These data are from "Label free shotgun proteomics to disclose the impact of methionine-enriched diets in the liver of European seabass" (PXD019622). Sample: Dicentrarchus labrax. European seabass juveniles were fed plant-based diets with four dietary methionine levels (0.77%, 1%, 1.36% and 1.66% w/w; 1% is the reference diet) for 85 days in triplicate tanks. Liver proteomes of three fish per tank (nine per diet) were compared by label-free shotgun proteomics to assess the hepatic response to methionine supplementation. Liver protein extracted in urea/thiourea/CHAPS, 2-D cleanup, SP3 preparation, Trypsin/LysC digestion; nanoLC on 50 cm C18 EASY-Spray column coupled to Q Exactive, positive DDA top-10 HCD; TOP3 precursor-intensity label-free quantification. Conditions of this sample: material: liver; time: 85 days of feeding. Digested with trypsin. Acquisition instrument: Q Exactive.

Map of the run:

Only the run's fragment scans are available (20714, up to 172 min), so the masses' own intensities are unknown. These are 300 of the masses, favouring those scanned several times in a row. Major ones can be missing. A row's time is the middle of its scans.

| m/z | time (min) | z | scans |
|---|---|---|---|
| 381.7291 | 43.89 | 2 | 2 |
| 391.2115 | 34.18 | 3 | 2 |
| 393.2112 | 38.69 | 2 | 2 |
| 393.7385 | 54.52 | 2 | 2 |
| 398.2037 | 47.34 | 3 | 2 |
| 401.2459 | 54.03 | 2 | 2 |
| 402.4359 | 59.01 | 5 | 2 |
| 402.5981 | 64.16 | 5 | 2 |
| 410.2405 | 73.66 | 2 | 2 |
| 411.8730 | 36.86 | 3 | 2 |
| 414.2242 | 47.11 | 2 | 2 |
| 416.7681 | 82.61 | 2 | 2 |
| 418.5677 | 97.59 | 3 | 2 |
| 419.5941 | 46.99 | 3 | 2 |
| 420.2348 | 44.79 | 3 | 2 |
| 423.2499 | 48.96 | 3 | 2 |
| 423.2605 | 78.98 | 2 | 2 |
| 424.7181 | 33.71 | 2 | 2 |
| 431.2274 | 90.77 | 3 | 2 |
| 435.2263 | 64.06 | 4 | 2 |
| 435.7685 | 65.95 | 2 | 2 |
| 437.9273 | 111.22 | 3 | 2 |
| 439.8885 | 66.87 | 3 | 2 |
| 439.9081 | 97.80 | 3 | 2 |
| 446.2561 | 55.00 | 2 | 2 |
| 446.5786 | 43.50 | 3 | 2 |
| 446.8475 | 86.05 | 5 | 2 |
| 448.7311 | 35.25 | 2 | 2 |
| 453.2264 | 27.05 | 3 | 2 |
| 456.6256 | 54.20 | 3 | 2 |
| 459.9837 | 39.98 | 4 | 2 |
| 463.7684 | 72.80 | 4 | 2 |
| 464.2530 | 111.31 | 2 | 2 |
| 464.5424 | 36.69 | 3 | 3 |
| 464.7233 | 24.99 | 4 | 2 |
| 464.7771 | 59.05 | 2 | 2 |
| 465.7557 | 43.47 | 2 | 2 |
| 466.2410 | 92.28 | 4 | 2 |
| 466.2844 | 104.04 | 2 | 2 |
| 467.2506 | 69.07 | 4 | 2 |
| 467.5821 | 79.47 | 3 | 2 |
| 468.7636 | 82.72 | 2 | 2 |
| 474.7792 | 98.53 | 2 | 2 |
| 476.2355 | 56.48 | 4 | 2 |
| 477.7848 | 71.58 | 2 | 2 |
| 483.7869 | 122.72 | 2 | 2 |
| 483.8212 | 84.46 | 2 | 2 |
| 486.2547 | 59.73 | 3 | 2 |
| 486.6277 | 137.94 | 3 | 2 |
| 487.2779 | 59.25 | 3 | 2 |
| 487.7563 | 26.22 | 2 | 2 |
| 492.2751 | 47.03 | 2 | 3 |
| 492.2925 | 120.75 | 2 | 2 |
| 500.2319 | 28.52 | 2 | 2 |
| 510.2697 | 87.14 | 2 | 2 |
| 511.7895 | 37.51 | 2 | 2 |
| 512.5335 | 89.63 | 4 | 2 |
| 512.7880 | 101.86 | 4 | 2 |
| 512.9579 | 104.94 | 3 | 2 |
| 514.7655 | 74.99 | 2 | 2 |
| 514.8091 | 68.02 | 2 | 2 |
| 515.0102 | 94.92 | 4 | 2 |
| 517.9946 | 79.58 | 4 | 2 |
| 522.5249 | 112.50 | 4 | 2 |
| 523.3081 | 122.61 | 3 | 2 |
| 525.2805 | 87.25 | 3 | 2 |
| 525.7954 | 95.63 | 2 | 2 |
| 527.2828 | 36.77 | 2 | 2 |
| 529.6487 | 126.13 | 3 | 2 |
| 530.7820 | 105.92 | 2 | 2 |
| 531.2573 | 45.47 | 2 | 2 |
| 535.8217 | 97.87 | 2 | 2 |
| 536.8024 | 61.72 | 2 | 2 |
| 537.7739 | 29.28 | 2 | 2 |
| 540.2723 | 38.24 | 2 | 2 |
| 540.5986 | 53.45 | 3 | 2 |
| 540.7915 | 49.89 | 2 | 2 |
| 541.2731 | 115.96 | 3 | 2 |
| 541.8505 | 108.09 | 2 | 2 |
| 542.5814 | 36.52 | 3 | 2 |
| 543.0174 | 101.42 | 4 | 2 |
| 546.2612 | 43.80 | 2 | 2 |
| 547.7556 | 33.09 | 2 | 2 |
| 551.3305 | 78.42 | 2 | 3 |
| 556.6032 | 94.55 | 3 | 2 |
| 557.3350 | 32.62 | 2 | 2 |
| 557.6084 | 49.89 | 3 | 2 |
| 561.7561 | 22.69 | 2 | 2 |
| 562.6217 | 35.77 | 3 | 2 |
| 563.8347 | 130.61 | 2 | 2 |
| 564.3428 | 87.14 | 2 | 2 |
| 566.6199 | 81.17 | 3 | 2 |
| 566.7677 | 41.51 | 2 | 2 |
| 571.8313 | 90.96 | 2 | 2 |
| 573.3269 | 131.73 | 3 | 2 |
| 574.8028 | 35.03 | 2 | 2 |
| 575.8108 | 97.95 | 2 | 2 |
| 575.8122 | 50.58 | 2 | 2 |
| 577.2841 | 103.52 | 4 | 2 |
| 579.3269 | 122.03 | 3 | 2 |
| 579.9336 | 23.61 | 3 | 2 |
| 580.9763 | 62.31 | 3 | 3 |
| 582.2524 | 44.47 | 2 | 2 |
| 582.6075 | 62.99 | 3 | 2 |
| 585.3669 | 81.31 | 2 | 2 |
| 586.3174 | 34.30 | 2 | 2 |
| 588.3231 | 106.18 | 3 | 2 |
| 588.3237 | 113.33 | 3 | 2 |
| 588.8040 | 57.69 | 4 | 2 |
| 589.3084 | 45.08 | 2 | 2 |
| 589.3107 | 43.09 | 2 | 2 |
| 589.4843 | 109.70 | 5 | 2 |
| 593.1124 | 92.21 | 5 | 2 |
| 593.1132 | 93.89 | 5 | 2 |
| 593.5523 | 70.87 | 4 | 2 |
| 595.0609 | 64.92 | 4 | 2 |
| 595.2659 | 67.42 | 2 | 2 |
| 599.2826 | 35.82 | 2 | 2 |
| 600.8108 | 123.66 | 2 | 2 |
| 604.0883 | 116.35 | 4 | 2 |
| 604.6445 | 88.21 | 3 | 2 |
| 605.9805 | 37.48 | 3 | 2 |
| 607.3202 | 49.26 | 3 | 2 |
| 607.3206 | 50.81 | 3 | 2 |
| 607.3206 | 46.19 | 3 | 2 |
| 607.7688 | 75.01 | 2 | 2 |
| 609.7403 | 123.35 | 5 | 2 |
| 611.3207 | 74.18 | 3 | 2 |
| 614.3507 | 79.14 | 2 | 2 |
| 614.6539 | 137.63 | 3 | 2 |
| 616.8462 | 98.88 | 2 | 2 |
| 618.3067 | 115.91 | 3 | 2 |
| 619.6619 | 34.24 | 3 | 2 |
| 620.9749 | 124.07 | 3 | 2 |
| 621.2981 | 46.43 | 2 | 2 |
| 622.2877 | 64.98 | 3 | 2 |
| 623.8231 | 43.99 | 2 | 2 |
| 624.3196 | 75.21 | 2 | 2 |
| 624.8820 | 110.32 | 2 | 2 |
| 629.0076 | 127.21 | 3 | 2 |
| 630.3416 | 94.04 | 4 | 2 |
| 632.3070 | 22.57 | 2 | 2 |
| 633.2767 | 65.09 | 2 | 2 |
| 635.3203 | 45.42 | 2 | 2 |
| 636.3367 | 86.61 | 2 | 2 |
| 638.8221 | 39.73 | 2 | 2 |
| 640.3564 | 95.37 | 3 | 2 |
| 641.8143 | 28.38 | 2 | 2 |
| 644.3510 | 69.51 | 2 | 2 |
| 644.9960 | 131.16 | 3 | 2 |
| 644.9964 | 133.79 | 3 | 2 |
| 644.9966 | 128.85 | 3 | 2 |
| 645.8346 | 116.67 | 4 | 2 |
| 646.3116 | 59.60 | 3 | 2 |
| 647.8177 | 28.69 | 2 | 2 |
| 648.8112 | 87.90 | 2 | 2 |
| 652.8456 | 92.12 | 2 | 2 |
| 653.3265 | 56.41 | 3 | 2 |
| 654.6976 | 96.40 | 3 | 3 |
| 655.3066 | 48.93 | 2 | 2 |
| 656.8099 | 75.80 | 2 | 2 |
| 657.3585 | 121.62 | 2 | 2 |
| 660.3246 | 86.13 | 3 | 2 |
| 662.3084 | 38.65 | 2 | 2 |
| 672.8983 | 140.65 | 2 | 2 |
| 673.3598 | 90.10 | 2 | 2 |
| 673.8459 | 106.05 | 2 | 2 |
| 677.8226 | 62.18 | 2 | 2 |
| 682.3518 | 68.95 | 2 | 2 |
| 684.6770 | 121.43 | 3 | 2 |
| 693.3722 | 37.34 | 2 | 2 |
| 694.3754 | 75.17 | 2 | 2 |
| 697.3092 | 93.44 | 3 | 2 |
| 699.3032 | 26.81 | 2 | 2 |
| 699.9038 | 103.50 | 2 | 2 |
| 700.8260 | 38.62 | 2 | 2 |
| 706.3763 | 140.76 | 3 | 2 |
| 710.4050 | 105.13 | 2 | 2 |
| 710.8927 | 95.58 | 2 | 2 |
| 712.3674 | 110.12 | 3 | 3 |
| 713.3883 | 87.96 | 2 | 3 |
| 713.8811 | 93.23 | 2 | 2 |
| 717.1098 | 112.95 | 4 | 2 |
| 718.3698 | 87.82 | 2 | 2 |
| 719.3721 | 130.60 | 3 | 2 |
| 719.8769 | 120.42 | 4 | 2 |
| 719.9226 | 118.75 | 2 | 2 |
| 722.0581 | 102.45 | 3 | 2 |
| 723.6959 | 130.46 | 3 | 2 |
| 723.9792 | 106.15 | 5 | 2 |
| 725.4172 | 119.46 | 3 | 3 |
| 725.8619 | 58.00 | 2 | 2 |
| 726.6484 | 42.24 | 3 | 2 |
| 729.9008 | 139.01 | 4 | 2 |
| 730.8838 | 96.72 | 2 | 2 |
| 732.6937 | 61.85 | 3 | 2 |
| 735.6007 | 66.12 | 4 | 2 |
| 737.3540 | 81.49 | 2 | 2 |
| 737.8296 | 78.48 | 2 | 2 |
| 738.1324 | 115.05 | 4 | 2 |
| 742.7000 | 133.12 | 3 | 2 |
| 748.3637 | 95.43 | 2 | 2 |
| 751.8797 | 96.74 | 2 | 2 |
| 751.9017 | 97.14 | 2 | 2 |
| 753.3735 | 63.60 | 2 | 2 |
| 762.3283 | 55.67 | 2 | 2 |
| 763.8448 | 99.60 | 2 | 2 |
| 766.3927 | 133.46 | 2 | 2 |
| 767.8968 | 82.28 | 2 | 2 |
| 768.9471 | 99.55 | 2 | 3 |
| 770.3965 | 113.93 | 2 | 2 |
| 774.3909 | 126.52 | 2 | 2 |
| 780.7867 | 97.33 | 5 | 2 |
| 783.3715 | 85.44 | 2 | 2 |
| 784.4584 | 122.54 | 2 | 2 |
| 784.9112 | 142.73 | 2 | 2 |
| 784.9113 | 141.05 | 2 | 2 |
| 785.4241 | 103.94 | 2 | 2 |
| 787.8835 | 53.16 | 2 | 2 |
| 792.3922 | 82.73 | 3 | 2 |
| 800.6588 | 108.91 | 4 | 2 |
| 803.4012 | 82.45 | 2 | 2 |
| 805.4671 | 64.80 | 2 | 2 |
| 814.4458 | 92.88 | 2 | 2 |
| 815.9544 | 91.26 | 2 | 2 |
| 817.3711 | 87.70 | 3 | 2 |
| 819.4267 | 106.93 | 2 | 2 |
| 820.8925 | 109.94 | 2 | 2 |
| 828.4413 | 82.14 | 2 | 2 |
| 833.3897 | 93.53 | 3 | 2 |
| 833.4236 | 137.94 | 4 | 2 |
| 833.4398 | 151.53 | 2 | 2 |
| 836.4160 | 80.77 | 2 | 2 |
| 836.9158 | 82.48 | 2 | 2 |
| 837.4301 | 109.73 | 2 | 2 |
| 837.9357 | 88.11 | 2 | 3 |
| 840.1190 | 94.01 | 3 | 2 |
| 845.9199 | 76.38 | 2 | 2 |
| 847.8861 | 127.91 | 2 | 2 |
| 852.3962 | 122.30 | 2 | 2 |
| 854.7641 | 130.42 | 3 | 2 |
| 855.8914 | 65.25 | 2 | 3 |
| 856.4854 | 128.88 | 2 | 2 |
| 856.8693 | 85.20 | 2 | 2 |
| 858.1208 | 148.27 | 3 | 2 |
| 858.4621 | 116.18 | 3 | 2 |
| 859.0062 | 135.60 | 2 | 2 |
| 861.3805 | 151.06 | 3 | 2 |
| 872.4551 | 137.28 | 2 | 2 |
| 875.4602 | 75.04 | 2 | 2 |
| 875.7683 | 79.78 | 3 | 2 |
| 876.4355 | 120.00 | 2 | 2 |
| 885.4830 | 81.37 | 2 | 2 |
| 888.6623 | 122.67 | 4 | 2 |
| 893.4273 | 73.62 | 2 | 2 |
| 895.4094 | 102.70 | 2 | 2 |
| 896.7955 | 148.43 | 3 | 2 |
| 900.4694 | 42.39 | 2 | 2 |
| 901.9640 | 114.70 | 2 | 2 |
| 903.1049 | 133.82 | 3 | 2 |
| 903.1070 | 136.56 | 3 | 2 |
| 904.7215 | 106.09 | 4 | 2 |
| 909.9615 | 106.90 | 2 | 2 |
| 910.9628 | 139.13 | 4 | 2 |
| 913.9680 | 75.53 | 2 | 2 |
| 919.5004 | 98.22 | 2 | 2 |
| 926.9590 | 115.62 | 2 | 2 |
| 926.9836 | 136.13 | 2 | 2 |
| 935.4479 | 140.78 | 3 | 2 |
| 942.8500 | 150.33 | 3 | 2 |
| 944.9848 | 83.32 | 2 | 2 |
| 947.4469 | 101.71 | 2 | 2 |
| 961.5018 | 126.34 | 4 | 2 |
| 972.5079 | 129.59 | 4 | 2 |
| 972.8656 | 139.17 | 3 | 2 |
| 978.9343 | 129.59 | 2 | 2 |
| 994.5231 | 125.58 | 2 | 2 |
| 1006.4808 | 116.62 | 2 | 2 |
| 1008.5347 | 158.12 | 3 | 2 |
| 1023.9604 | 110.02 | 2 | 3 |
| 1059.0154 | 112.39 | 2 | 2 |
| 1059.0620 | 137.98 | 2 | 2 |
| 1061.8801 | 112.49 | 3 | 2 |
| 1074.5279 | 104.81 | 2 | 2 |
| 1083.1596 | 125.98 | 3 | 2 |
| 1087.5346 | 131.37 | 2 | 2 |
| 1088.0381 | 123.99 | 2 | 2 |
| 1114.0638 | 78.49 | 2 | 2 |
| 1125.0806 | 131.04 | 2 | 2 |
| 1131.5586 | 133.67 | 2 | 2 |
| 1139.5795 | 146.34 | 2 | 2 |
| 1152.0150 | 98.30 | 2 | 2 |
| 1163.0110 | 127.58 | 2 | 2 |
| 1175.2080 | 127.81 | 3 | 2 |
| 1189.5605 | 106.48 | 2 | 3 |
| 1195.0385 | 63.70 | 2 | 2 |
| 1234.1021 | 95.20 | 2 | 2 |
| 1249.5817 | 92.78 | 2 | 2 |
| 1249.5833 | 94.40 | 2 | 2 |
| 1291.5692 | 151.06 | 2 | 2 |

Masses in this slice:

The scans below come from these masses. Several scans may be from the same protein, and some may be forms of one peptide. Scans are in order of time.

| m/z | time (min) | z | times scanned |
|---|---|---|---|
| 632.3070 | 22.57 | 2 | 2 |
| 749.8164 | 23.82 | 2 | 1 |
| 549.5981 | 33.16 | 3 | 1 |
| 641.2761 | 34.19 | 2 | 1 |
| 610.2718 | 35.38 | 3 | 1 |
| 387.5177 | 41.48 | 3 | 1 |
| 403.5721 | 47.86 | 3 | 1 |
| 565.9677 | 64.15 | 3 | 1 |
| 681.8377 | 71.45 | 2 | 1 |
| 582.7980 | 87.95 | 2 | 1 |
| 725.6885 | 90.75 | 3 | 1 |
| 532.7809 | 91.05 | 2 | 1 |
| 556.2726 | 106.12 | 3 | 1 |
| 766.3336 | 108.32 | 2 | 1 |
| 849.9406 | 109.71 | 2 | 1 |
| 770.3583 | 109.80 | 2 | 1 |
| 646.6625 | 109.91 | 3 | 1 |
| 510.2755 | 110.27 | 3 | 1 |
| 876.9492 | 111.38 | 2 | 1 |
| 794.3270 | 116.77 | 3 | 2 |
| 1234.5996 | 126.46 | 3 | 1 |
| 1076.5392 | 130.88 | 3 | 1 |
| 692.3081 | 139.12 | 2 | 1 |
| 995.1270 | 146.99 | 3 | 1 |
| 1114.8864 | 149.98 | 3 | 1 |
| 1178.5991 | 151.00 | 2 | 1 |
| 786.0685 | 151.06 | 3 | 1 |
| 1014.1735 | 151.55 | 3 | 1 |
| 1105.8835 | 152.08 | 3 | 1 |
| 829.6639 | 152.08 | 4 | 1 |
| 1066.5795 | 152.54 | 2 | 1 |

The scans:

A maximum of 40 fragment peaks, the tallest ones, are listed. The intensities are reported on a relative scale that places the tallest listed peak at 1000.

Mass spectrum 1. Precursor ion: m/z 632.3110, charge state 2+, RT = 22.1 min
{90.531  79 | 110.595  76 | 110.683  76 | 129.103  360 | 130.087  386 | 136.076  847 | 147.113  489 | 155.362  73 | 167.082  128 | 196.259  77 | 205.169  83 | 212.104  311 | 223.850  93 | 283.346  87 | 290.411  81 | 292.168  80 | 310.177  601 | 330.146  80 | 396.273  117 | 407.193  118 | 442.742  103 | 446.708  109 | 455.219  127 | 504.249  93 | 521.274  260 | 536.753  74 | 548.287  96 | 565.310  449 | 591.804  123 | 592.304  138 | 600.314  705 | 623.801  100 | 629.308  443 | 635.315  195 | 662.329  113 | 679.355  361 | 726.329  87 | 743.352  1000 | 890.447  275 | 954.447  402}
Putative IDs:
* RPM(ox)IDNPNYK (0.90)
Source protein: Calnexin (canx, A0A8C4NQV1)
Peak assignments:
mz,ion
129.103,y1-18
130.087,y1-17
136.076,imm Y
147.113,y1
212.104,int NP
292.168,y2-18
310.177,y2
407.193,y3-17
504.249,y4-17
521.274,y4
565.310,b5-64
600.314,p-64^2
623.801,p-17^2
629.308,b5
635.315,y5
679.355,b6-64
726.329,b6-17
743.352,b6
890.447,b8-64
954.447,b8

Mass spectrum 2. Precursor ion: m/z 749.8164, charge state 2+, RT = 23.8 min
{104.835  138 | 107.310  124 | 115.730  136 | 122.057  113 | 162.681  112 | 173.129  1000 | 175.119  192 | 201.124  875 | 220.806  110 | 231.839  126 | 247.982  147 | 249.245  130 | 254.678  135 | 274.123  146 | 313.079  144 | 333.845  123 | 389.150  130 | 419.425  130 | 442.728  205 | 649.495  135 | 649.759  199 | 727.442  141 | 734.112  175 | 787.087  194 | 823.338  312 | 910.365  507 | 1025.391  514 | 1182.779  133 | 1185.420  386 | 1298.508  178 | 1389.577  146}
Putative IDs:
* TVIC(cam)DSC(cam)GQTSDR (0.99)
Source protein: Lamin A/C (LOC127367327, A0A8C4EMZ1)
Peak assignments:
mz,ion
173.129,a2
175.119,y1
201.124,b2
274.123,int IC(cam)
389.150,int IC(cam)D
649.759,y11^2
823.338,y7
910.365,y8
1025.391,y9
1185.420,y10
1298.508,y11

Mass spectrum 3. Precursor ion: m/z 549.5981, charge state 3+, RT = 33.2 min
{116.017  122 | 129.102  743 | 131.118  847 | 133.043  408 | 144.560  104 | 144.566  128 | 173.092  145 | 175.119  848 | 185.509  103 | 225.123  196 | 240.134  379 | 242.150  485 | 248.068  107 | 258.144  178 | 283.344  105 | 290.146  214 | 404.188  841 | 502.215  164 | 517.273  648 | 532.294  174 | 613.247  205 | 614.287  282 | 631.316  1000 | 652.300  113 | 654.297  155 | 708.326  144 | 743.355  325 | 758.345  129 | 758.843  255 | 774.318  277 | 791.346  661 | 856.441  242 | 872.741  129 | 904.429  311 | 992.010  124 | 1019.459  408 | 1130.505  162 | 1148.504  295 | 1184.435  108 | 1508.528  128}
Putative IDs:
* LQEKEDLC(cam)NLNDR (0.99)
Source protein: Lamin A/C (LOC127367327, A0A8C4EMZ1)
Peak assignments:
mz,ion
133.043,imm C(cam)
175.119,y1
225.123,b2-17
240.134,int EK-18
242.150,b2
258.144,int EK
290.146,y2
404.188,y3
502.215,int EKED
517.273,y4
614.287,y5-17
631.316,y5
743.355,b6
758.345,y12-18^2
758.843,y12-17^2
774.318,y6-17
791.346,y6
856.441,b7
904.429,y7
1019.459,y8
1130.505,b9
1148.504,y9

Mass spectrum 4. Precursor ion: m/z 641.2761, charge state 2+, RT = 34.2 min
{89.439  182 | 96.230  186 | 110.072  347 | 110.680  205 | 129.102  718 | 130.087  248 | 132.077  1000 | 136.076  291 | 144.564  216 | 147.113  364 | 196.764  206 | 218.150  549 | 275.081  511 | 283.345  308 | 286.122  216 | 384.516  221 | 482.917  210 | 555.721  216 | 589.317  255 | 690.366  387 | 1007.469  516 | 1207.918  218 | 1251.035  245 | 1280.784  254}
Putative IDs:
* NC(cam)GEMTEIEAK (0.99)
Source protein: Talin 2a (tln2a, A0A8C4IQ23)
Peak assignments:
mz,ion
129.102,y1-18
130.087,y1-17
147.113,y1
218.150,y2
275.081,b2
589.317,y5
690.366,y6
1007.469,y9

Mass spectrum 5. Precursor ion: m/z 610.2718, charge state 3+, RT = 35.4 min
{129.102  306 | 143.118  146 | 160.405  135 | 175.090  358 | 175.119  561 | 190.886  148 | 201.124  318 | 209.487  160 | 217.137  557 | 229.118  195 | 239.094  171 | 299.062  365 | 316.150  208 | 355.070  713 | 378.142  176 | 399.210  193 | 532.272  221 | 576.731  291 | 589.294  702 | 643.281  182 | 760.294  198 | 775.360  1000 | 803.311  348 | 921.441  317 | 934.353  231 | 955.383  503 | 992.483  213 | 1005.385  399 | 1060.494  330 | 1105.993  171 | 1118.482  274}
Putative IDs:
* MLEEHEGEVGEGVEER (0.90)
Source protein: U1 small nuclear ribonucleoprotein 70 kDa (A0A8C4DZ78)
Peak assignments:
mz,ion
175.119,y1
217.137,a2
532.272,y4
589.294,y5
775.360,y7
955.383,b8
1060.494,y10

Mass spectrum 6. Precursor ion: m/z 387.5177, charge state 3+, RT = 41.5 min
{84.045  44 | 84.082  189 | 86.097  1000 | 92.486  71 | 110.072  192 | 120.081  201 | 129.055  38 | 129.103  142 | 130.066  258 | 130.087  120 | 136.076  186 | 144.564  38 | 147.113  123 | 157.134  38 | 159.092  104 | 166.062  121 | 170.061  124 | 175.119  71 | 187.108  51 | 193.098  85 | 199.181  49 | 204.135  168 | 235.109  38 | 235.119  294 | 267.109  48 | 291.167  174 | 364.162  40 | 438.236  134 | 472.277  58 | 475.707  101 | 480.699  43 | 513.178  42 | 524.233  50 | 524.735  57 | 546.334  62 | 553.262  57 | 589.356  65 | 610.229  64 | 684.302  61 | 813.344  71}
Putative IDs:
* LPHEMDFSGK (0.99)
Source protein: Glycine cleavage system P protein (gldc, A0A8C4I757)
Peak assignments:
mz,ion
84.045,imm E-18
84.082,imm K-17
86.097,imm L/I
110.072,imm H
120.081,imm F
129.103,y1-18
130.087,y1-17
147.113,y1
187.108,y2-17
204.135,y2
235.109,int FS
235.119,int PH
267.109,int HE
291.167,y3
364.162,int PHE
438.236,y4
475.707,y8^2
513.178,int HEMD
524.233,y9^2
524.735,y9^2+i
553.262,y5
610.229,int PHEMD
684.302,y6
813.344,y7

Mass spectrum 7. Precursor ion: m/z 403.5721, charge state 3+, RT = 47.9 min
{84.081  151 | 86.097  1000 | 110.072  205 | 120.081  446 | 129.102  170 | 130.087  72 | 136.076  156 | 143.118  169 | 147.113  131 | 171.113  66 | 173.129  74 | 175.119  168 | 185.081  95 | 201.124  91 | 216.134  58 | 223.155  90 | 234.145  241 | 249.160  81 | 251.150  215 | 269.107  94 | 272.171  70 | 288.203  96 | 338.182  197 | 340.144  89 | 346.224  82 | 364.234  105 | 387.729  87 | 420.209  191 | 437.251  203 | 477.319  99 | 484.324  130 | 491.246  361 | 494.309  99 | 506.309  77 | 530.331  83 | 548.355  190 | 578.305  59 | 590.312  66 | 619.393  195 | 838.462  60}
Putative IDs:
* HLILAAVAGESK (0.99)
Source protein: 14-3-3 protein epsilon (LOC127364314, A0A8C4E4C8)
Peak assignments:
mz,ion
84.081,imm K-17
86.097,imm L/I
110.072,imm H
129.102,y1-18
130.087,y1-17
143.118,int AV-28
147.113,y1
171.113,int AV
216.134,y2-18
223.155,a2
234.145,y2
251.150,b2
346.224,b3-18
364.234,b3
420.209,y4
477.319,b4
491.246,y5
548.355,b5
590.312,y6
619.393,b6

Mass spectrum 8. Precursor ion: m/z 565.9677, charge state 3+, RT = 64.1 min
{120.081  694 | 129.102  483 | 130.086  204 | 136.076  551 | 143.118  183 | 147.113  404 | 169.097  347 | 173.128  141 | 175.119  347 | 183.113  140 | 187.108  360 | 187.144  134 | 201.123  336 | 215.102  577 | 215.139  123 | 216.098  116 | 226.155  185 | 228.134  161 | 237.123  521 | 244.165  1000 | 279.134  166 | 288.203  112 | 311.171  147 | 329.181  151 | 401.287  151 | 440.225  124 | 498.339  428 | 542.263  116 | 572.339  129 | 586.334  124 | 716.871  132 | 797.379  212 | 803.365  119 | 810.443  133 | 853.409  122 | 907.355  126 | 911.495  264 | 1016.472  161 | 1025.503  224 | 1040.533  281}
Putative IDs:
* VDLNTLETTHTNIPK (0.99)
Source protein: Dipeptidase (dpep1, A0A8C4I3W5)
Peak assignments:
mz,ion
129.102,y1-18
130.086,y1-17
147.113,y1
187.108,a2
215.102,b2
226.155,y2-18
244.165,y2
311.171,int LNT-18
329.181,int LNT
572.339,y5
810.443,y7
911.495,y8
1040.533,y9

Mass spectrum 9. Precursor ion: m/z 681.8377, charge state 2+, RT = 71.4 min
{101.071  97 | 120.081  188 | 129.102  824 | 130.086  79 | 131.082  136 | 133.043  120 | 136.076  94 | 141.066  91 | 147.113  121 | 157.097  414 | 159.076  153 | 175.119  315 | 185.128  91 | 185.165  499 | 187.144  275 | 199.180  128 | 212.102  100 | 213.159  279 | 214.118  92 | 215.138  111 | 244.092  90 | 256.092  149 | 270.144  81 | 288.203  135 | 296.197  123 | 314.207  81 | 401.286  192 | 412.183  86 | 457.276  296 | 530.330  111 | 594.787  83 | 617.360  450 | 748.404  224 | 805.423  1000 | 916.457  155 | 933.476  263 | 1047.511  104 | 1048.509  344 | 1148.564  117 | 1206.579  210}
Putative IDs:
* GVGTDQGMSEILR (0.99)
Source protein: S100/CaBP-9k-type calcium binding subdomain domain-containing protein (s100v2, A0A8P4G8D6)
Peak assignments:
mz,ion
101.071,imm Q
129.102,a2
131.082,int GT-28
141.066,int GT-18
157.097,b2
159.076,int GT
175.119,y1
214.118,b3
244.092,int DQ
288.203,y2
401.286,y3
412.183,b5-18
530.330,y4
594.787,y11-18^2
617.360,y5
748.404,y6
805.423,y7
916.457,y8-17
933.476,y8
1048.509,y9
1206.579,y11

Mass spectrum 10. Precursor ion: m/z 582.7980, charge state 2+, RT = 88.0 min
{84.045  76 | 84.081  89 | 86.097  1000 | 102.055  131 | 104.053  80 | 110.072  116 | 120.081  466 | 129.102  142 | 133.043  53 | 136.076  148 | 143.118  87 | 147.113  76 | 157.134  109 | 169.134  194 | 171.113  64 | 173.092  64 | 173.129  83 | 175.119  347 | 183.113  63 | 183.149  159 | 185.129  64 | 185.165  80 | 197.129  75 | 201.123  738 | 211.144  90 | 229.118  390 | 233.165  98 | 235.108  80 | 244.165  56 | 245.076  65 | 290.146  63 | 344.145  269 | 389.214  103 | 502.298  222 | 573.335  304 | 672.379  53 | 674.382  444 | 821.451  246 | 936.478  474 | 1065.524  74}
Putative IDs:
* VEDFTALVDR (0.99)
Source protein: Glycine cleavage system P protein (gldc, A0A8C4I757)
Peak assignments:
mz,ion
84.045,imm E-18
86.097,imm L/I
102.055,imm E
120.081,imm F
157.134,int AL-28
173.092,int TA
175.119,y1
185.129,int AL
201.123,a2
229.118,b2
245.076,int ED
290.146,y2
344.145,b3
389.214,y3
502.298,y4
573.335,y5
674.382,y6
821.451,y7
936.478,y8
1065.524,y9

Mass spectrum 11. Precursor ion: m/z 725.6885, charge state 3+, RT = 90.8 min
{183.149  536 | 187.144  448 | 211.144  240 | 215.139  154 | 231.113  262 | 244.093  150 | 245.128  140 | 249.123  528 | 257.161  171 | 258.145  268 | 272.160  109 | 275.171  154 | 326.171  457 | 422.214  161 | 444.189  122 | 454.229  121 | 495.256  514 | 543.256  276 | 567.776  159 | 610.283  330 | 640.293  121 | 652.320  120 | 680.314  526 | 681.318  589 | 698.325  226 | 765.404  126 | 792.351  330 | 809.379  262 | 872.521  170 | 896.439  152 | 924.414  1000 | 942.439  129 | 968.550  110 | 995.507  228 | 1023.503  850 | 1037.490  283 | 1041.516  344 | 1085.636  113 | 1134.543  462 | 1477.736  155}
Putative IDs:
* EFANVHPFVPLDQADGYQK (0.99)
Source protein: Glycine cleavage system P protein (gldc, A0A8C4I757)
Peak assignments:
mz,ion
183.149,int PL-28
211.144,int PL
244.093,int DQ
245.128,int PF
249.123,a2
257.161,y2-18
258.145,y2-17
275.171,y2
326.171,int PLD
422.214,int ANVH
444.189,b4-18
454.229,int PLDQ
495.256,y4
543.256,b5-18
567.776,y10^2
610.283,y5
640.293,int PLDQAD
680.314,b6-18
681.318,y6
698.325,b6
792.351,y7-17
809.379,y7
924.414,y8
942.439,b8
1023.503,y18^2
1037.490,y9
1041.516,b9
1134.543,y10
1477.736,y13

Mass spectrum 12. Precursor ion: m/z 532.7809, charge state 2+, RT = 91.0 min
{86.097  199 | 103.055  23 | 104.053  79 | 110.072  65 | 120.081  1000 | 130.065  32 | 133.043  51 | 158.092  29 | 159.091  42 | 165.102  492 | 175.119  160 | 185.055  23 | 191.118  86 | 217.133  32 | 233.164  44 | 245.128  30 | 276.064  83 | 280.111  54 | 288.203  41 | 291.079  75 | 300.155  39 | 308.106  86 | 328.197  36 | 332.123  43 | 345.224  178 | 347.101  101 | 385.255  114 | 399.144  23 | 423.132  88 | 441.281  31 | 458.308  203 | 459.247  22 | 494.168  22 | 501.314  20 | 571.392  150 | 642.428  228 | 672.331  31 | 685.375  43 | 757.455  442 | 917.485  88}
Putative IDs:
* FC(cam)DALLGIR (0.99)
Source protein: Glycine cleavage system P protein (gldc, A0A8C4I757)
Peak assignments:
mz,ion
86.097,imm L/I
120.081,imm F
133.043,imm C(cam)
158.092,y1-17
175.119,y1
276.064,int C(cam)D
280.111,a2
288.203,y2
300.155,int DAL
308.106,b2
328.197,y3-17
345.224,y3
347.101,int C(cam)DA
423.132,b3
441.281,y4-17
458.308,y4
459.247,y8^2
494.168,b4
571.392,y5
642.428,y6
757.455,y7
917.485,y8

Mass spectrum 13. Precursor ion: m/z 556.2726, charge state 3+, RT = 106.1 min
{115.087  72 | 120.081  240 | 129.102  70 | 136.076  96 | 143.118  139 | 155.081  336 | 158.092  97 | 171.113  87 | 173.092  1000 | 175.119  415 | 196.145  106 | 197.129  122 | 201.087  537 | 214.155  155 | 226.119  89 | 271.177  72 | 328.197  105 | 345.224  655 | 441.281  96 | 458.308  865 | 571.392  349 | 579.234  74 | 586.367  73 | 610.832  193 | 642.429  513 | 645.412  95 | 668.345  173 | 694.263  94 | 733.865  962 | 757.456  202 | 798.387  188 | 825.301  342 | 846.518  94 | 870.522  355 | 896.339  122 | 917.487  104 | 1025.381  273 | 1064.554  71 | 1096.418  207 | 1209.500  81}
Relative to scan 12, the neutral mass is about 602.25 Da heavier. Recurring here: that scan's y1, y3, y4, y5, y6, y7 and y8. Moved by the same mass: scan 12's b3 to 1025.381 (b8 here), b4 to 1096.418 (b9 here).
Putative IDs:
* AEMDRFC(cam)DALLGIR (0.99)
Source protein: Glycine cleavage system P protein (gldc, A0A8C4I757)
Peak assignments:
mz,ion
120.081,imm F
143.118,int LG-28
158.092,y1-17
171.113,int LG
173.092,a2
175.119,y1
201.087,b2
271.177,y2-17
328.197,y3-17
345.224,y3
441.281,y4-17
458.308,y4
571.392,y5
579.234,int DRFC(cam)
610.832,y10^2
642.429,y6
668.345,y11^2
733.865,y12^2
757.456,y7
798.387,y13^2
917.487,y8
1025.381,b8
1064.554,y9
1096.418,b9
1209.500,b10

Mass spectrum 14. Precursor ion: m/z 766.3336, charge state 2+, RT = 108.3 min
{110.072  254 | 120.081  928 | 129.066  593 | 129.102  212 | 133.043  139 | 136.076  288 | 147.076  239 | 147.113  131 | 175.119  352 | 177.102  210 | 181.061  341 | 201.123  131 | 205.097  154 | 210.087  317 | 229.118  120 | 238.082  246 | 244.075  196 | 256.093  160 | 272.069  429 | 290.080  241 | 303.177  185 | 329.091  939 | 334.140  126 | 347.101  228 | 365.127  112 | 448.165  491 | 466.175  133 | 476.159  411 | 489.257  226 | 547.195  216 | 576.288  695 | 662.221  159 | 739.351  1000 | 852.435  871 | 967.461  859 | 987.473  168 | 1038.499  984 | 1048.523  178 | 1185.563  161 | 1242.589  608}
Putative IDs:
* EC(cam)GFADLYSWQR (0.99)
Source protein: Isoleucine--tRNA ligase, mitochondrial (iars2, A0A8C4GS66)
Peak assignments:
mz,ion
120.081,imm F
133.043,imm C(cam)
136.076,imm Y
175.119,y1
177.102,int GF-28
201.123,int DL-28
205.097,int GF
229.118,int DL
272.069,b2-18
290.080,b2
303.177,y2
329.091,b3-18
334.140,int FAD
347.101,b3
365.127,int C(cam)GF
476.159,b4-18
489.257,y3
547.195,b5-18
576.288,y4
662.221,b6-18
739.351,y5
852.435,y6
967.461,y7
1038.499,y8
1185.563,y9
1242.589,y10

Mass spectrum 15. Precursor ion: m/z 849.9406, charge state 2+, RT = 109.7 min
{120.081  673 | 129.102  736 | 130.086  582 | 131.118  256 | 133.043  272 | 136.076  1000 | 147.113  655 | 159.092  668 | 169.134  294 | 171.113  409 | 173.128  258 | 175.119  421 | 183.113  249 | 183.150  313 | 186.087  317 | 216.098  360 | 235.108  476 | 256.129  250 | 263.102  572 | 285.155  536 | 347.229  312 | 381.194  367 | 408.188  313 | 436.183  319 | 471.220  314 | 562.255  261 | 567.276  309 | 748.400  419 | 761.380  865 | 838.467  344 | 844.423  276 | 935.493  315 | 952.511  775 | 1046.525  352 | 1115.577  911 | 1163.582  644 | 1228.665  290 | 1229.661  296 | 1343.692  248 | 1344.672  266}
Putative IDs:
* LGNADLYNSYLQSLK (0.99)
Source protein: X-ray repair cross-complementing protein 5 (xrcc5, A0A8C4HKK9)
Peak assignments:
mz,ion
129.102,y1-18
130.086,y1-17
136.076,imm Y
147.113,y1
171.113,b2
186.087,int NA
216.098,int QS
285.155,b3
347.229,y3
471.220,b5
567.276,b6-17
838.467,y7
952.511,y8
1115.577,y9
1228.665,y10
1229.661,y10+i
1343.692,y11

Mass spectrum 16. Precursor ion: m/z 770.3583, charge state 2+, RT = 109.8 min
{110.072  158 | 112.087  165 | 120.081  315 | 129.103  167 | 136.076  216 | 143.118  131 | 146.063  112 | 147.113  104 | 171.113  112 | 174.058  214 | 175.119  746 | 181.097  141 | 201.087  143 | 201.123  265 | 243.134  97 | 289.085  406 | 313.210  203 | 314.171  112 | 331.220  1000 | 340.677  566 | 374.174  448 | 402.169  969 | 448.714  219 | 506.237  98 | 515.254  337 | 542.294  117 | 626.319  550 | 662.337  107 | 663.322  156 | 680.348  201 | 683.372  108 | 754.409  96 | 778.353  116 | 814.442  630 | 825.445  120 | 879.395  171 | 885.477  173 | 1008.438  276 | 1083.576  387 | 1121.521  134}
Putative IDs:
* (ac)-MDILETDAYDRR (0.99)
Source protein: lysoplasmalogenase (tmem86b, A0A8C4IAU1)
Peak assignments:
mz,ion
112.087,imm R-17
136.076,imm Y
146.063,a1
174.058,b1
175.119,y1
243.134,int LE
289.085,b2
313.210,y2-18
331.220,y2
374.174,a3
402.169,b3
448.714,y7^2
506.237,int AYDR
515.254,b4
626.319,y10^2
662.337,y5-18
663.322,y5-17
680.348,y5
778.353,y6-17
879.395,y7-17
1008.438,y8-17
1121.521,y9-17

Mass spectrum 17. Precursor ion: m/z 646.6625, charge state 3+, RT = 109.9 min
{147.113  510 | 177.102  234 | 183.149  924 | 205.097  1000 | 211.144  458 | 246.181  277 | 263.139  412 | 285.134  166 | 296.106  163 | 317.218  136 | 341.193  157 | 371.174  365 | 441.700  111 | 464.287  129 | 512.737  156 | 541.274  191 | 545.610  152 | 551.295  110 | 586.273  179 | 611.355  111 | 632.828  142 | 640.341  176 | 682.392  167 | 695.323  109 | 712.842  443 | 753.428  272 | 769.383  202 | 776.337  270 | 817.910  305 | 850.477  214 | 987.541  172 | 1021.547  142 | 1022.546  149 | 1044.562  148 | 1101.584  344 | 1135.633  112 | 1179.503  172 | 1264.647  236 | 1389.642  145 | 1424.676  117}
Putative IDs:
* FGVPLC(cam)YGGPHAAFFAVK (0.99)
Source protein: Glycine cleavage system P protein (gldc, A0A8C4I757)
Peak assignments:
mz,ion
147.113,y1
177.102,a2
183.149,int PL-28
205.097,b2
211.144,int PL
246.181,y2
317.218,y3
371.174,int PLC(cam)
464.287,y4
545.610,y15^3
551.295,y11^2
611.355,y5
632.828,y12^2
682.392,y6
712.842,y13^2
753.428,y7
769.383,y14^2
817.910,y15^2
987.541,y9
1044.562,y10
1101.584,y11
1264.647,y12
1424.676,y13
Further peaks fit a co-eluting peptide: HFATFGNLSTNAAILGNPLVAEHGK [z=4] - b2 285.134, y3 341.193, y5 541.274, y6 640.341, y8 850.477, y10 1021.547

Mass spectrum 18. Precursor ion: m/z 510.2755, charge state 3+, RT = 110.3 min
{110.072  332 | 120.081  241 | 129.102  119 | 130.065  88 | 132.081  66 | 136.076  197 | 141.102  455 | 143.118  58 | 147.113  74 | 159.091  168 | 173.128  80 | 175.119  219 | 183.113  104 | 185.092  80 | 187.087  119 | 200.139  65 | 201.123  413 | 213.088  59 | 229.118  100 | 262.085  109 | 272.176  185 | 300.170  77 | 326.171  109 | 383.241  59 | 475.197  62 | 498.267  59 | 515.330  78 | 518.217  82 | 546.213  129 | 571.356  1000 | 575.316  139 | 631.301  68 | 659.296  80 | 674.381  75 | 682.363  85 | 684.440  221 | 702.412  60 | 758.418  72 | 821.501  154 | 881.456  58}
Putative IDs:
* LWC(cam)TFHIPSLVR (0.90)
Source protein: aldose reductase (LOC127359132, A0A8C4I0I2)
Peak assignments:
mz,ion
110.072,imm H
120.081,imm F
159.091,imm W
173.128,int SL-28
175.119,y1
183.113,int SL-18
185.092,int PS
201.123,int SL
262.085,int C(cam)T
272.176,a2
300.170,b2
546.213,int C(cam)TFH
571.356,y5
684.440,y6
821.501,y7

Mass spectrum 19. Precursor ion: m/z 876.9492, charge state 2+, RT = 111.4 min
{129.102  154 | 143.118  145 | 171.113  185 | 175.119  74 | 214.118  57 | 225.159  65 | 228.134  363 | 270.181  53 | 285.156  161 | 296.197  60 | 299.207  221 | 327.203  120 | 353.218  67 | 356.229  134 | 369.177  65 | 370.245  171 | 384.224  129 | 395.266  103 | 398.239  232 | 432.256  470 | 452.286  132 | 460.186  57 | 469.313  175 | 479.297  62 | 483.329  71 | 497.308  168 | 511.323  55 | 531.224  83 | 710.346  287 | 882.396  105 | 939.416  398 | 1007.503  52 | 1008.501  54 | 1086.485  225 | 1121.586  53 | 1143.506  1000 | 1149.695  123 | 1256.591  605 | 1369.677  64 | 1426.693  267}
Putative IDs:
* VAGVGIIGFGGDYDGVTR (0.99)
Source protein: Dipeptidase (dpep1, A0A8C4I3W5)
Peak assignments:
mz,ion
143.118,a2
171.113,b2
175.119,y1
214.118,int GVG
228.134,b3
270.181,int VGI
285.156,int AGVG
299.207,a4
327.203,b4
356.229,a5
384.224,b5
432.256,y4
469.313,a6
479.297,b6-18
497.308,b6
710.346,y6
882.396,y8
939.416,y9
1086.485,y10
1143.506,y11
1256.591,y12
1369.677,y13
1426.693,y14

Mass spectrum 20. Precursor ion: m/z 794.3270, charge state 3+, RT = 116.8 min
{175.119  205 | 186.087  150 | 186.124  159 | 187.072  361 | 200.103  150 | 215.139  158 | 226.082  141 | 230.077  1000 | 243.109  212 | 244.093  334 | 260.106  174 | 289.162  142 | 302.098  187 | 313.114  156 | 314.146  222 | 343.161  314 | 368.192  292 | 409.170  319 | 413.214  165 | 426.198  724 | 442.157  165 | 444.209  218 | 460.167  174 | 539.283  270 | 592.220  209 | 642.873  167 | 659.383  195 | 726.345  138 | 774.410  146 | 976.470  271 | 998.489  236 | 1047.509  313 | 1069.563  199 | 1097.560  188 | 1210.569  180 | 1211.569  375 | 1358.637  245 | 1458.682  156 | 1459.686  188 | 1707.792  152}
Putative IDs:
* DNLTLWTSENQGDEGETGDGEN (0.60)
* something else (0.40)
Source protein: Tyrosine 3-monooxygenase/tryptophan 5-monooxygenase activation protein, beta polypeptide a (ywhaba, A0A8C4EZF2), if the peptide is right
Peak assignments:
mz,ion
230.077,b2
244.093,y2-18
302.098,y3-17
343.161,b3
426.198,b4-18
444.209,b4
539.283,b5-18
592.220,y6
726.345,b6-17

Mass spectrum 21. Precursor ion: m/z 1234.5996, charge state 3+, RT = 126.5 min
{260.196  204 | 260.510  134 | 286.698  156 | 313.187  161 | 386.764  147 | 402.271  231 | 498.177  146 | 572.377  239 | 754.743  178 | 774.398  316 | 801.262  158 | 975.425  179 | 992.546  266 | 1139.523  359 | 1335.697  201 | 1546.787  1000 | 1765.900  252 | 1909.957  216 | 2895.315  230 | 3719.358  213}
Putative IDs:
* QLEKDLC(cam)ELTGYDNISFQPNSGAQGEYAGLAAIK at M+1 (0.60)
* something else (0.40)
Source protein: Glycine cleavage system P protein (gldc, A0A8C4I757), if the peptide is right
Peak assignments:
mz,ion
260.196,y2
313.187,int AGLA
402.271,y4
572.377,y6
992.546,y10
1335.697,y14
1546.787,y16
2895.315,b26

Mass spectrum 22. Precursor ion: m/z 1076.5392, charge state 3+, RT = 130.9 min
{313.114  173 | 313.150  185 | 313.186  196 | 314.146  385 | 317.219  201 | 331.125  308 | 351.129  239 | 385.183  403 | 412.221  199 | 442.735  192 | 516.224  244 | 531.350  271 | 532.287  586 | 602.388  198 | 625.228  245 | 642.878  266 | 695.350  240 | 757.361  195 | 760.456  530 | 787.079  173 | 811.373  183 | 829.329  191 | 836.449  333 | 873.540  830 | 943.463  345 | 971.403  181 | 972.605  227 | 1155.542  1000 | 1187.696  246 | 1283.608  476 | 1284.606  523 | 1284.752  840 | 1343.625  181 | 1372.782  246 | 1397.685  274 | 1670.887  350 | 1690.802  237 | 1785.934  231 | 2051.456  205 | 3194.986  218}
Putative IDs:
* ANQAIQMAC(cam)QNLVDPDSSPSQVLSAATIVAK (0.90)
Source protein: Talin 2a (tln2a, A0A8C4IQ23)
Peak assignments:
mz,ion
313.150,int PSQ
313.186,int QAI
314.146,b3
317.219,y3
385.183,b4
412.221,int PSQV
516.224,int C(cam)QNL
531.350,y5
602.388,y6
642.878,y13^2
757.361,b7
760.456,y8
811.373,b8-17
873.540,y9
971.403,b9-17
972.605,y10
1187.696,y12
1284.752,y13
1343.625,b12
1670.887,y17
1785.934,y18

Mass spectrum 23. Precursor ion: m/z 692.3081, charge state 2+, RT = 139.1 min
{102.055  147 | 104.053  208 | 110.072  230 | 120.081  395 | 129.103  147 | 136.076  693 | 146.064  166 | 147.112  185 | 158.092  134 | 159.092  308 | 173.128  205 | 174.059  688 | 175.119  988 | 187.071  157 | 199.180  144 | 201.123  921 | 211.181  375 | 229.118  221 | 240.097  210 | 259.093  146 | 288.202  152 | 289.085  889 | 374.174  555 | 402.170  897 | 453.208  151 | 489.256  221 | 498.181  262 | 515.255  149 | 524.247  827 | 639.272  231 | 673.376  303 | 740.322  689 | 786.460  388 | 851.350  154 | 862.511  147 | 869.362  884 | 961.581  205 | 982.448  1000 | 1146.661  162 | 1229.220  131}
Compared with scan 16, this peptide measures about 156.10 Da lighter. Shared peaks include scan 16's b1, b2, b3, b4 and y1. Shifted by that mass: scan 16's y5 to 524.247 (y4 here).
Putative IDs:
* (ac)-MDILETDAYDR (0.99)
Source protein: lysoplasmalogenase (tmem86b, A0A8C4IAU1)
Peak assignments:
mz,ion
102.055,imm E
104.053,imm M
136.076,imm Y
146.064,a1
158.092,y1-17
174.059,b1
175.119,y1
187.071,int DA
201.123,int DI-28
229.118,int DI
289.085,b2
374.174,a3
402.170,b3
453.208,y3
515.255,b4
524.247,y4
639.272,y5
740.322,y6
851.350,y7-18
869.362,y7
982.448,y8

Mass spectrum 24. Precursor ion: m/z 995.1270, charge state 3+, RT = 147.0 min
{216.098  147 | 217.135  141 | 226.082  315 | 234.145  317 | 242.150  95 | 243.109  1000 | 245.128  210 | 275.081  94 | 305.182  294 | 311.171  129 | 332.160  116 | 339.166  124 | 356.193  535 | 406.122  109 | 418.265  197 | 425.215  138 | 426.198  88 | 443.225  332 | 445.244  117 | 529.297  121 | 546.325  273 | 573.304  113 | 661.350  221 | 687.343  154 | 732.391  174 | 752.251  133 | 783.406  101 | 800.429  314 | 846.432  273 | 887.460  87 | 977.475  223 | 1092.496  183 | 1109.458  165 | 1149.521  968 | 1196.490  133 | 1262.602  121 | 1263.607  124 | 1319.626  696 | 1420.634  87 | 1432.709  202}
Putative IDs:
* NQISPFISQMC(cam)NMLGLGDMNADQLASK (0.99)
Source protein: Guided entry of tail-anchored proteins factor 3, ATPase (ASNA1, A0A8C4FFK8)
Peak assignments:
mz,ion
216.098,int SQ
217.135,int PF-28
226.082,b2-17
234.145,y2
242.150,int QI
243.109,b2
245.128,int PF
275.081,int C(cam)N
305.182,y3
332.160,int SPF
339.166,b3-17
356.193,b3
406.122,int MC(cam)N
418.265,y4
425.215,b4-18
426.198,b4-17
443.225,b4
445.244,int ISPF
529.297,y5-17
546.325,y5
573.304,int PFISQ
661.350,y6
687.343,b6
732.391,y7
783.406,b7-17
800.429,b7
846.432,y8
887.460,b8
977.475,y9
1092.496,y10
1149.521,y11
1262.602,y12
1263.607,y12+i
1319.626,y13
1420.634,b12
1432.709,y14

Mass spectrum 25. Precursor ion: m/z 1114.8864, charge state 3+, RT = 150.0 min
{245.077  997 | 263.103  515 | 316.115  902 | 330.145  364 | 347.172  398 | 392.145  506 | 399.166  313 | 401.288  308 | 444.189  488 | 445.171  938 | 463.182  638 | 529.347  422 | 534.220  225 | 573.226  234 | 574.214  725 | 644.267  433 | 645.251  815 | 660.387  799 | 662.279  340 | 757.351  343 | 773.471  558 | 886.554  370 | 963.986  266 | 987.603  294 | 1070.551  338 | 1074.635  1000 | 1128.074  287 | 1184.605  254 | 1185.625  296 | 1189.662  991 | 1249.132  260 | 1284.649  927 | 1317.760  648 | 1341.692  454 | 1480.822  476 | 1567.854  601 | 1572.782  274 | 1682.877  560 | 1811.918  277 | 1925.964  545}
Putative IDs:
* QAFDEAIAELDTLNEDSYKDSTLIMQLLR (0.99)
Source protein: Tyrosine 3-monooxygenase/tryptophan 5-monooxygenase activation protein, beta polypeptide a (ywhaba, A0A8C4EZF2)
Peak assignments:
mz,ion
245.077,int DE
263.103,int FD
316.115,int DEA
330.145,b3-17
347.172,b3
392.145,int FDE
401.288,y3
444.189,b4-18
445.171,b4-17
463.182,int AFDE
529.347,y4
573.226,b5-18
574.214,b5-17
644.267,b6-18
645.251,b6-17
660.387,y5
662.279,b6
757.351,b7-18
773.471,y6
886.554,y7
987.603,y8
1070.551,y18^2
1074.635,y9
1128.074,y19^2
1184.605,y20^2
1189.662,y10
1249.132,y21^2
1284.649,y22^2
1317.760,y11
1480.822,y12
1567.854,y13
1682.877,y14
1811.918,y15
1925.964,y16

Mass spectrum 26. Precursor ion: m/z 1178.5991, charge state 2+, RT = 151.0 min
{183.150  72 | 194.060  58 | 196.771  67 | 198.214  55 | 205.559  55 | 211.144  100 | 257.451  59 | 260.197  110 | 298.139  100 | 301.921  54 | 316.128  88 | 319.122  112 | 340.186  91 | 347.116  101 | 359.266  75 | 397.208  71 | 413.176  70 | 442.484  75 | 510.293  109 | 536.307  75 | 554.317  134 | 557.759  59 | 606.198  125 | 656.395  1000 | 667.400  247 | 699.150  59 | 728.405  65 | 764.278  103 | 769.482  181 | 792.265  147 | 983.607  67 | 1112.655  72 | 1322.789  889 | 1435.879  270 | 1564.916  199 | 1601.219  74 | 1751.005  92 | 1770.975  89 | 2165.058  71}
Putative IDs:
* GSDC(cam)WWELPIETLLPAEVLK (0.99)
Source protein: Isoleucine--tRNA ligase, mitochondrial (iars2, A0A8C4GS66)
Peak assignments:
mz,ion
183.150,int LP-28
211.144,int LP
260.197,y2
298.139,int PAE
316.128,int WE
319.122,int C(cam)W-28
340.186,int ELP
347.116,int C(cam)W
359.266,y3
397.208,int PAEV
510.293,int PAEVL
554.317,int PIETL
606.198,b5
656.395,y6
667.400,int PIETLL
764.278,a6
769.482,y7
792.265,b6
983.607,y9
1112.655,y10
1322.789,y12
1435.879,y13
1564.916,y14
1751.005,y15

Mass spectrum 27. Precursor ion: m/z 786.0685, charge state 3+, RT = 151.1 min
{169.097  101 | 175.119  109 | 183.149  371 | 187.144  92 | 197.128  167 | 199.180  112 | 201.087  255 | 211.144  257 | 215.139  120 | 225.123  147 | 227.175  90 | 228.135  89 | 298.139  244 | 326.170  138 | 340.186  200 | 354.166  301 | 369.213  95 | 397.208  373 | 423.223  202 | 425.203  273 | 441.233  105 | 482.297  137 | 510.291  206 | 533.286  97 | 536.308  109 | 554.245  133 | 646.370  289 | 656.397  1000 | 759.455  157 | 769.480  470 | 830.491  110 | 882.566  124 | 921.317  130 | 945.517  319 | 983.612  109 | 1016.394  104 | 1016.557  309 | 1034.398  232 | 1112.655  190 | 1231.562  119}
Same neutral mass as scan 26, at another charge and at about the same time. The peaks in common include scan 26's y6, y7, y9 and y10.
Putative IDs:
* GSDC(cam)WWELPIETLLPAEVLK (0.90)
Source protein: Isoleucine--tRNA ligase, mitochondrial (iars2, A0A8C4GS66)
Peak assignments:
mz,ion
298.139,int PAE
340.186,int ELP
397.208,int PAEV
441.233,int PIET
510.291,int PAEVL
656.397,y6
769.480,y7
882.566,y8
921.317,b7
983.612,y9
1016.394,b8-18
1034.398,b8
1112.655,y10

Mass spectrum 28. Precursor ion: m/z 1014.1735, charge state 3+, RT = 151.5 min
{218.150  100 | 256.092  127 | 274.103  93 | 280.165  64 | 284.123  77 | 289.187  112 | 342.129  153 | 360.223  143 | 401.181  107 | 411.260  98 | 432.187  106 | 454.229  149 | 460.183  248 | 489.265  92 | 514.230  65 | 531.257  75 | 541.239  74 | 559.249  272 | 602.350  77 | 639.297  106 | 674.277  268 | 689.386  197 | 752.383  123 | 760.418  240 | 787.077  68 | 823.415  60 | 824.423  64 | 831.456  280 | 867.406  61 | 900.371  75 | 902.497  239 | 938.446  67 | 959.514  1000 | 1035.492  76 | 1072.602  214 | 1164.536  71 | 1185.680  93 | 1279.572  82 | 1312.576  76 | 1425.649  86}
Putative IDs:
* GSEWVDPEDPTVIAETELLGAAASIEAAAK (0.99)
Source protein: Talin 2a (tln2a, A0A8C4IQ23)
Peak assignments:
mz,ion
218.150,y2
256.092,b3-18
274.103,b3
289.187,y3
342.129,int DPE
360.223,y4
401.181,int WVD
411.260,int PTVI
432.187,a4
460.183,b4
489.265,y5
531.257,a5
541.239,b5-18
559.249,b5
602.350,y6
639.297,int PEDPTV
674.277,b6
689.386,y7
760.418,y8
831.456,y9
900.371,b8
902.497,y10
959.514,y11
1072.602,y12
1185.680,y13
1312.576,b12
1425.649,b13

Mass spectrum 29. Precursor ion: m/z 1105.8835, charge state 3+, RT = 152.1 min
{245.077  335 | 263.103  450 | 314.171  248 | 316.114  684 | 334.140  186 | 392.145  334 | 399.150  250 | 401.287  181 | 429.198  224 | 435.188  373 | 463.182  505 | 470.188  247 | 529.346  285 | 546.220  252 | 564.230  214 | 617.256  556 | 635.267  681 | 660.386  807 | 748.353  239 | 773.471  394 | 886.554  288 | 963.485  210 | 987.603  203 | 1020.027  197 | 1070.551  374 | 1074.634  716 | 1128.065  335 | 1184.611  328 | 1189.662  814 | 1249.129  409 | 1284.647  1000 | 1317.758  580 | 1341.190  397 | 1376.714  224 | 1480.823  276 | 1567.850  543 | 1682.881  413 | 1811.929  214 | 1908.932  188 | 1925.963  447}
Putative IDs:
* EAFDNAIAELDTLSEESYKDSTLIMQLLR (0.90)
Source protein: 14-3-3 protein epsilon (LOC127364314, A0A8C4E4C8)
Peak assignments:
mz,ion
314.171,int IAE
334.140,int AFD
401.287,y3
429.198,int AELD
435.188,a4
463.182,b4
529.346,y4
660.386,y5
773.471,y6
886.554,y7
987.603,y8
1074.634,y9
1189.662,y10
1317.758,y11
1480.823,y12
1567.850,y13

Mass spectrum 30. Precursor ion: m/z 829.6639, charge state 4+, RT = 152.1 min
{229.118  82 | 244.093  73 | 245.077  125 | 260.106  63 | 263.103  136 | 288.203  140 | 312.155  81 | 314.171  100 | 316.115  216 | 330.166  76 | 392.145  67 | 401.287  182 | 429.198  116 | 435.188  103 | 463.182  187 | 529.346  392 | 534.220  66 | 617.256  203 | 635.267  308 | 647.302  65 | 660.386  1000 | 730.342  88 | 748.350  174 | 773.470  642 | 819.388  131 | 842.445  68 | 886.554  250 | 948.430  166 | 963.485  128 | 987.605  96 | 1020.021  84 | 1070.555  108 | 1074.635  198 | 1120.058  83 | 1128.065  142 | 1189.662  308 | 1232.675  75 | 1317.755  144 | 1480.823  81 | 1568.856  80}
The same neutral mass as scan 29, in a different charge state and at about the same time. The peaks in common include scan 29's y5, y6, y7, y8, y9, y10, y11 and y12.
Putative IDs:
* EAFDNAIAELDTLSEESYKDSTLIMQLLR (0.90)
Source protein: 14-3-3 protein epsilon (LOC127364314, A0A8C4E4C8)
Peak assignments:
mz,ion
229.118,int LD
260.106,int MQ
263.103,int FD
288.203,y2
312.155,int LDT-18
314.171,int IAE
330.166,int LDT
401.287,y3
429.198,int AELD
435.188,a4
463.182,b4
529.346,y4
660.386,y5
773.470,y6
886.554,y7
987.605,y8
1074.635,y9
1189.662,y10
1317.755,y11
1480.823,y12

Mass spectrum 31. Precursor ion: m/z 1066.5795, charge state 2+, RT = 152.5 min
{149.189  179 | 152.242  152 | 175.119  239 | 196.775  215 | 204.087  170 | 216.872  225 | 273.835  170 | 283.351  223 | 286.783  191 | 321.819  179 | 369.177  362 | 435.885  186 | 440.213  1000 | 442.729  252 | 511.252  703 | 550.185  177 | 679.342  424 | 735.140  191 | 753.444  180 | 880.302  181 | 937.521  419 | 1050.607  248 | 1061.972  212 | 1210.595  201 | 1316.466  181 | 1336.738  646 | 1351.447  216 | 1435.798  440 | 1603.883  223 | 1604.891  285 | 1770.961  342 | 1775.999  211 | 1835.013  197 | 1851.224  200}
Putative IDs:
* (pyro)-QVSAAASVVSQALGDLLQHVR (0.90)
Source protein: Talin 2a (tln2a, A0A8C4IQ23)
Peak assignments:
mz,ion
175.119,y1
369.177,b4
440.213,b5
511.252,b6
679.342,b8-18
937.521,y8
1050.607,y9
1336.738,y12
1435.798,y13
1603.883,y15-18
1604.891,y15-17
1835.013,y18

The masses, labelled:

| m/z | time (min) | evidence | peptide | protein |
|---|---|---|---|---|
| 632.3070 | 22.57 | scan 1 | RPM(ox)IDNPNYK | canx |
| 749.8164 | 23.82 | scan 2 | TVIC(cam)DSC(cam)GQTSDR | Lamin A/C (A0A8C4EMZ1) |
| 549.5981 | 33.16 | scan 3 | LQEKEDLC(cam)NLNDR | Lamin A/C (A0A8C4EMZ1) |
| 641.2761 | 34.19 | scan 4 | NC(cam)GEMTEIEAK | tln2a |
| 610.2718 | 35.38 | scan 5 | MLEEHEGEVGEGVEER | U1 small nuclear ribonucleoprotein 70 kDa (A0A8C4DZ78) |
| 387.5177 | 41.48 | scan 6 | LPHEMDFSGK | gldc |
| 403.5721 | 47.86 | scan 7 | HLILAAVAGESK | 14-3-3 protein epsilon (A0A8C4E4C8) |
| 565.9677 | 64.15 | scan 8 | VDLNTLETTHTNIPK | dpep1 |
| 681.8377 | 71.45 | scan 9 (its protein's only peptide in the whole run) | GVGTDQGMSEILR | s100v2 (rests on one peptide) |
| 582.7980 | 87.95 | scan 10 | VEDFTALVDR | gldc |
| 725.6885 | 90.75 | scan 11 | EFANVHPFVPLDQADGYQK | gldc |
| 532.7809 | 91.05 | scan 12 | FC(cam)DALLGIR | gldc |
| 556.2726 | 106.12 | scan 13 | AEMDRFC(cam)DALLGIR | gldc |
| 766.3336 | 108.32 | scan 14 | EC(cam)GFADLYSWQR | iars2 |
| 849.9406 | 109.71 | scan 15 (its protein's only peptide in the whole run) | LGNADLYNSYLQSLK | xrcc5 (rests on one peptide) |
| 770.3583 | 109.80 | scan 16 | (ac)-MDILETDAYDRR | tmem86b |
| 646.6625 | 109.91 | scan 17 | FGVPLC(cam)YGGPHAAFFAVK | gldc |
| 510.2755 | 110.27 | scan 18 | LWC(cam)TFHIPSLVR | aldose reductase (A0A8C4I0I2) |
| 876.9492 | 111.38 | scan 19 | VAGVGIIGFGGDYDGVTR | dpep1 |
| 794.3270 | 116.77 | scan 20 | DNLTLWTSENQGDEGETGDGEN (uncertain) | ywhaba, if the peptide is right |
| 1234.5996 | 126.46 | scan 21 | QLEKDLC(cam)ELTGYDNISFQPNSGAQGEYAGLAAIK at M+1 (uncertain) | gldc, if the peptide is right |
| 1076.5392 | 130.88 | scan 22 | ANQAIQMAC(cam)QNLVDPDSSPSQVLSAATIVAK | tln2a |
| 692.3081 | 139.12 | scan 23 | (ac)-MDILETDAYDR | tmem86b |
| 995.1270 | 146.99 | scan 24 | NQISPFISQMC(cam)NMLGLGDMNADQLASK | ASNA1 |
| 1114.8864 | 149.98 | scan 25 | QAFDEAIAELDTLNEDSYKDSTLIMQLLR | ywhaba |
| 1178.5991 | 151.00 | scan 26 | GSDC(cam)WWELPIETLLPAEVLK | iars2 |
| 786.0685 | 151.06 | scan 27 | GSDC(cam)WWELPIETLLPAEVLK | iars2 |
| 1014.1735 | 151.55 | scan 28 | GSEWVDPEDPTVIAETELLGAAASIEAAAK | tln2a |
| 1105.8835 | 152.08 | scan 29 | EAFDNAIAELDTLSEESYKDSTLIMQLLR | 14-3-3 protein epsilon (A0A8C4E4C8) |
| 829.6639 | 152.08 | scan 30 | EAFDNAIAELDTLSEESYKDSTLIMQLLR | 14-3-3 protein epsilon (A0A8C4E4C8) |
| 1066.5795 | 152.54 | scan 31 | (pyro)-QVSAAASVVSQALGDLLQHVR | tln2a |

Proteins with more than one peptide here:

- Scans 2 and 3: 2 peptides of Lamin A/C (LOC127367327, A0A8C4EMZ1). These scans cover residues 25-37 and 597-609 of its 654 residues.
- Scans 4, 22, 28 and 31: 4 peptides of Talin 2a (tln2a, A0A8C4IQ23). These scans cover residues 308-318, 789-809, 1492-1522 and 2313-2342 of its 2562 residues.
- Scans 6, 10, 11, 12, 13 and 17: 6 peptides of Glycine cleavage system P protein (gldc, A0A8C4I757). These scans cover residues 259-268, 284-293, 331-348, 586-604 and 925-938 of its 1030 residues. Scan 21 may belong here too.
- Scans 7, 29 and 30: 2 peptides of 14-3-3 protein epsilon (LOC127364314, A0A8C4E4C8). These scans cover residues 107-118 and 197-225 of its 246 residues.
- Scans 8 and 19: 2 peptides of Dipeptidase (dpep1, A0A8C4I3W5). These scans cover residues 62-76 and 299-316 of its 420 residues.
- Scans 14, 26 and 27: 2 peptides of Isoleucine--tRNA ligase, mitochondrial (iars2, A0A8C4GS66). These scans cover residues 92-103 and 561-580 of its 1039 residues.
- Scans 16 and 23: 2 peptides of lysoplasmalogenase (tmem86b, A0A8C4IAU1). These scans cover residues 1-12 of its 248 residues.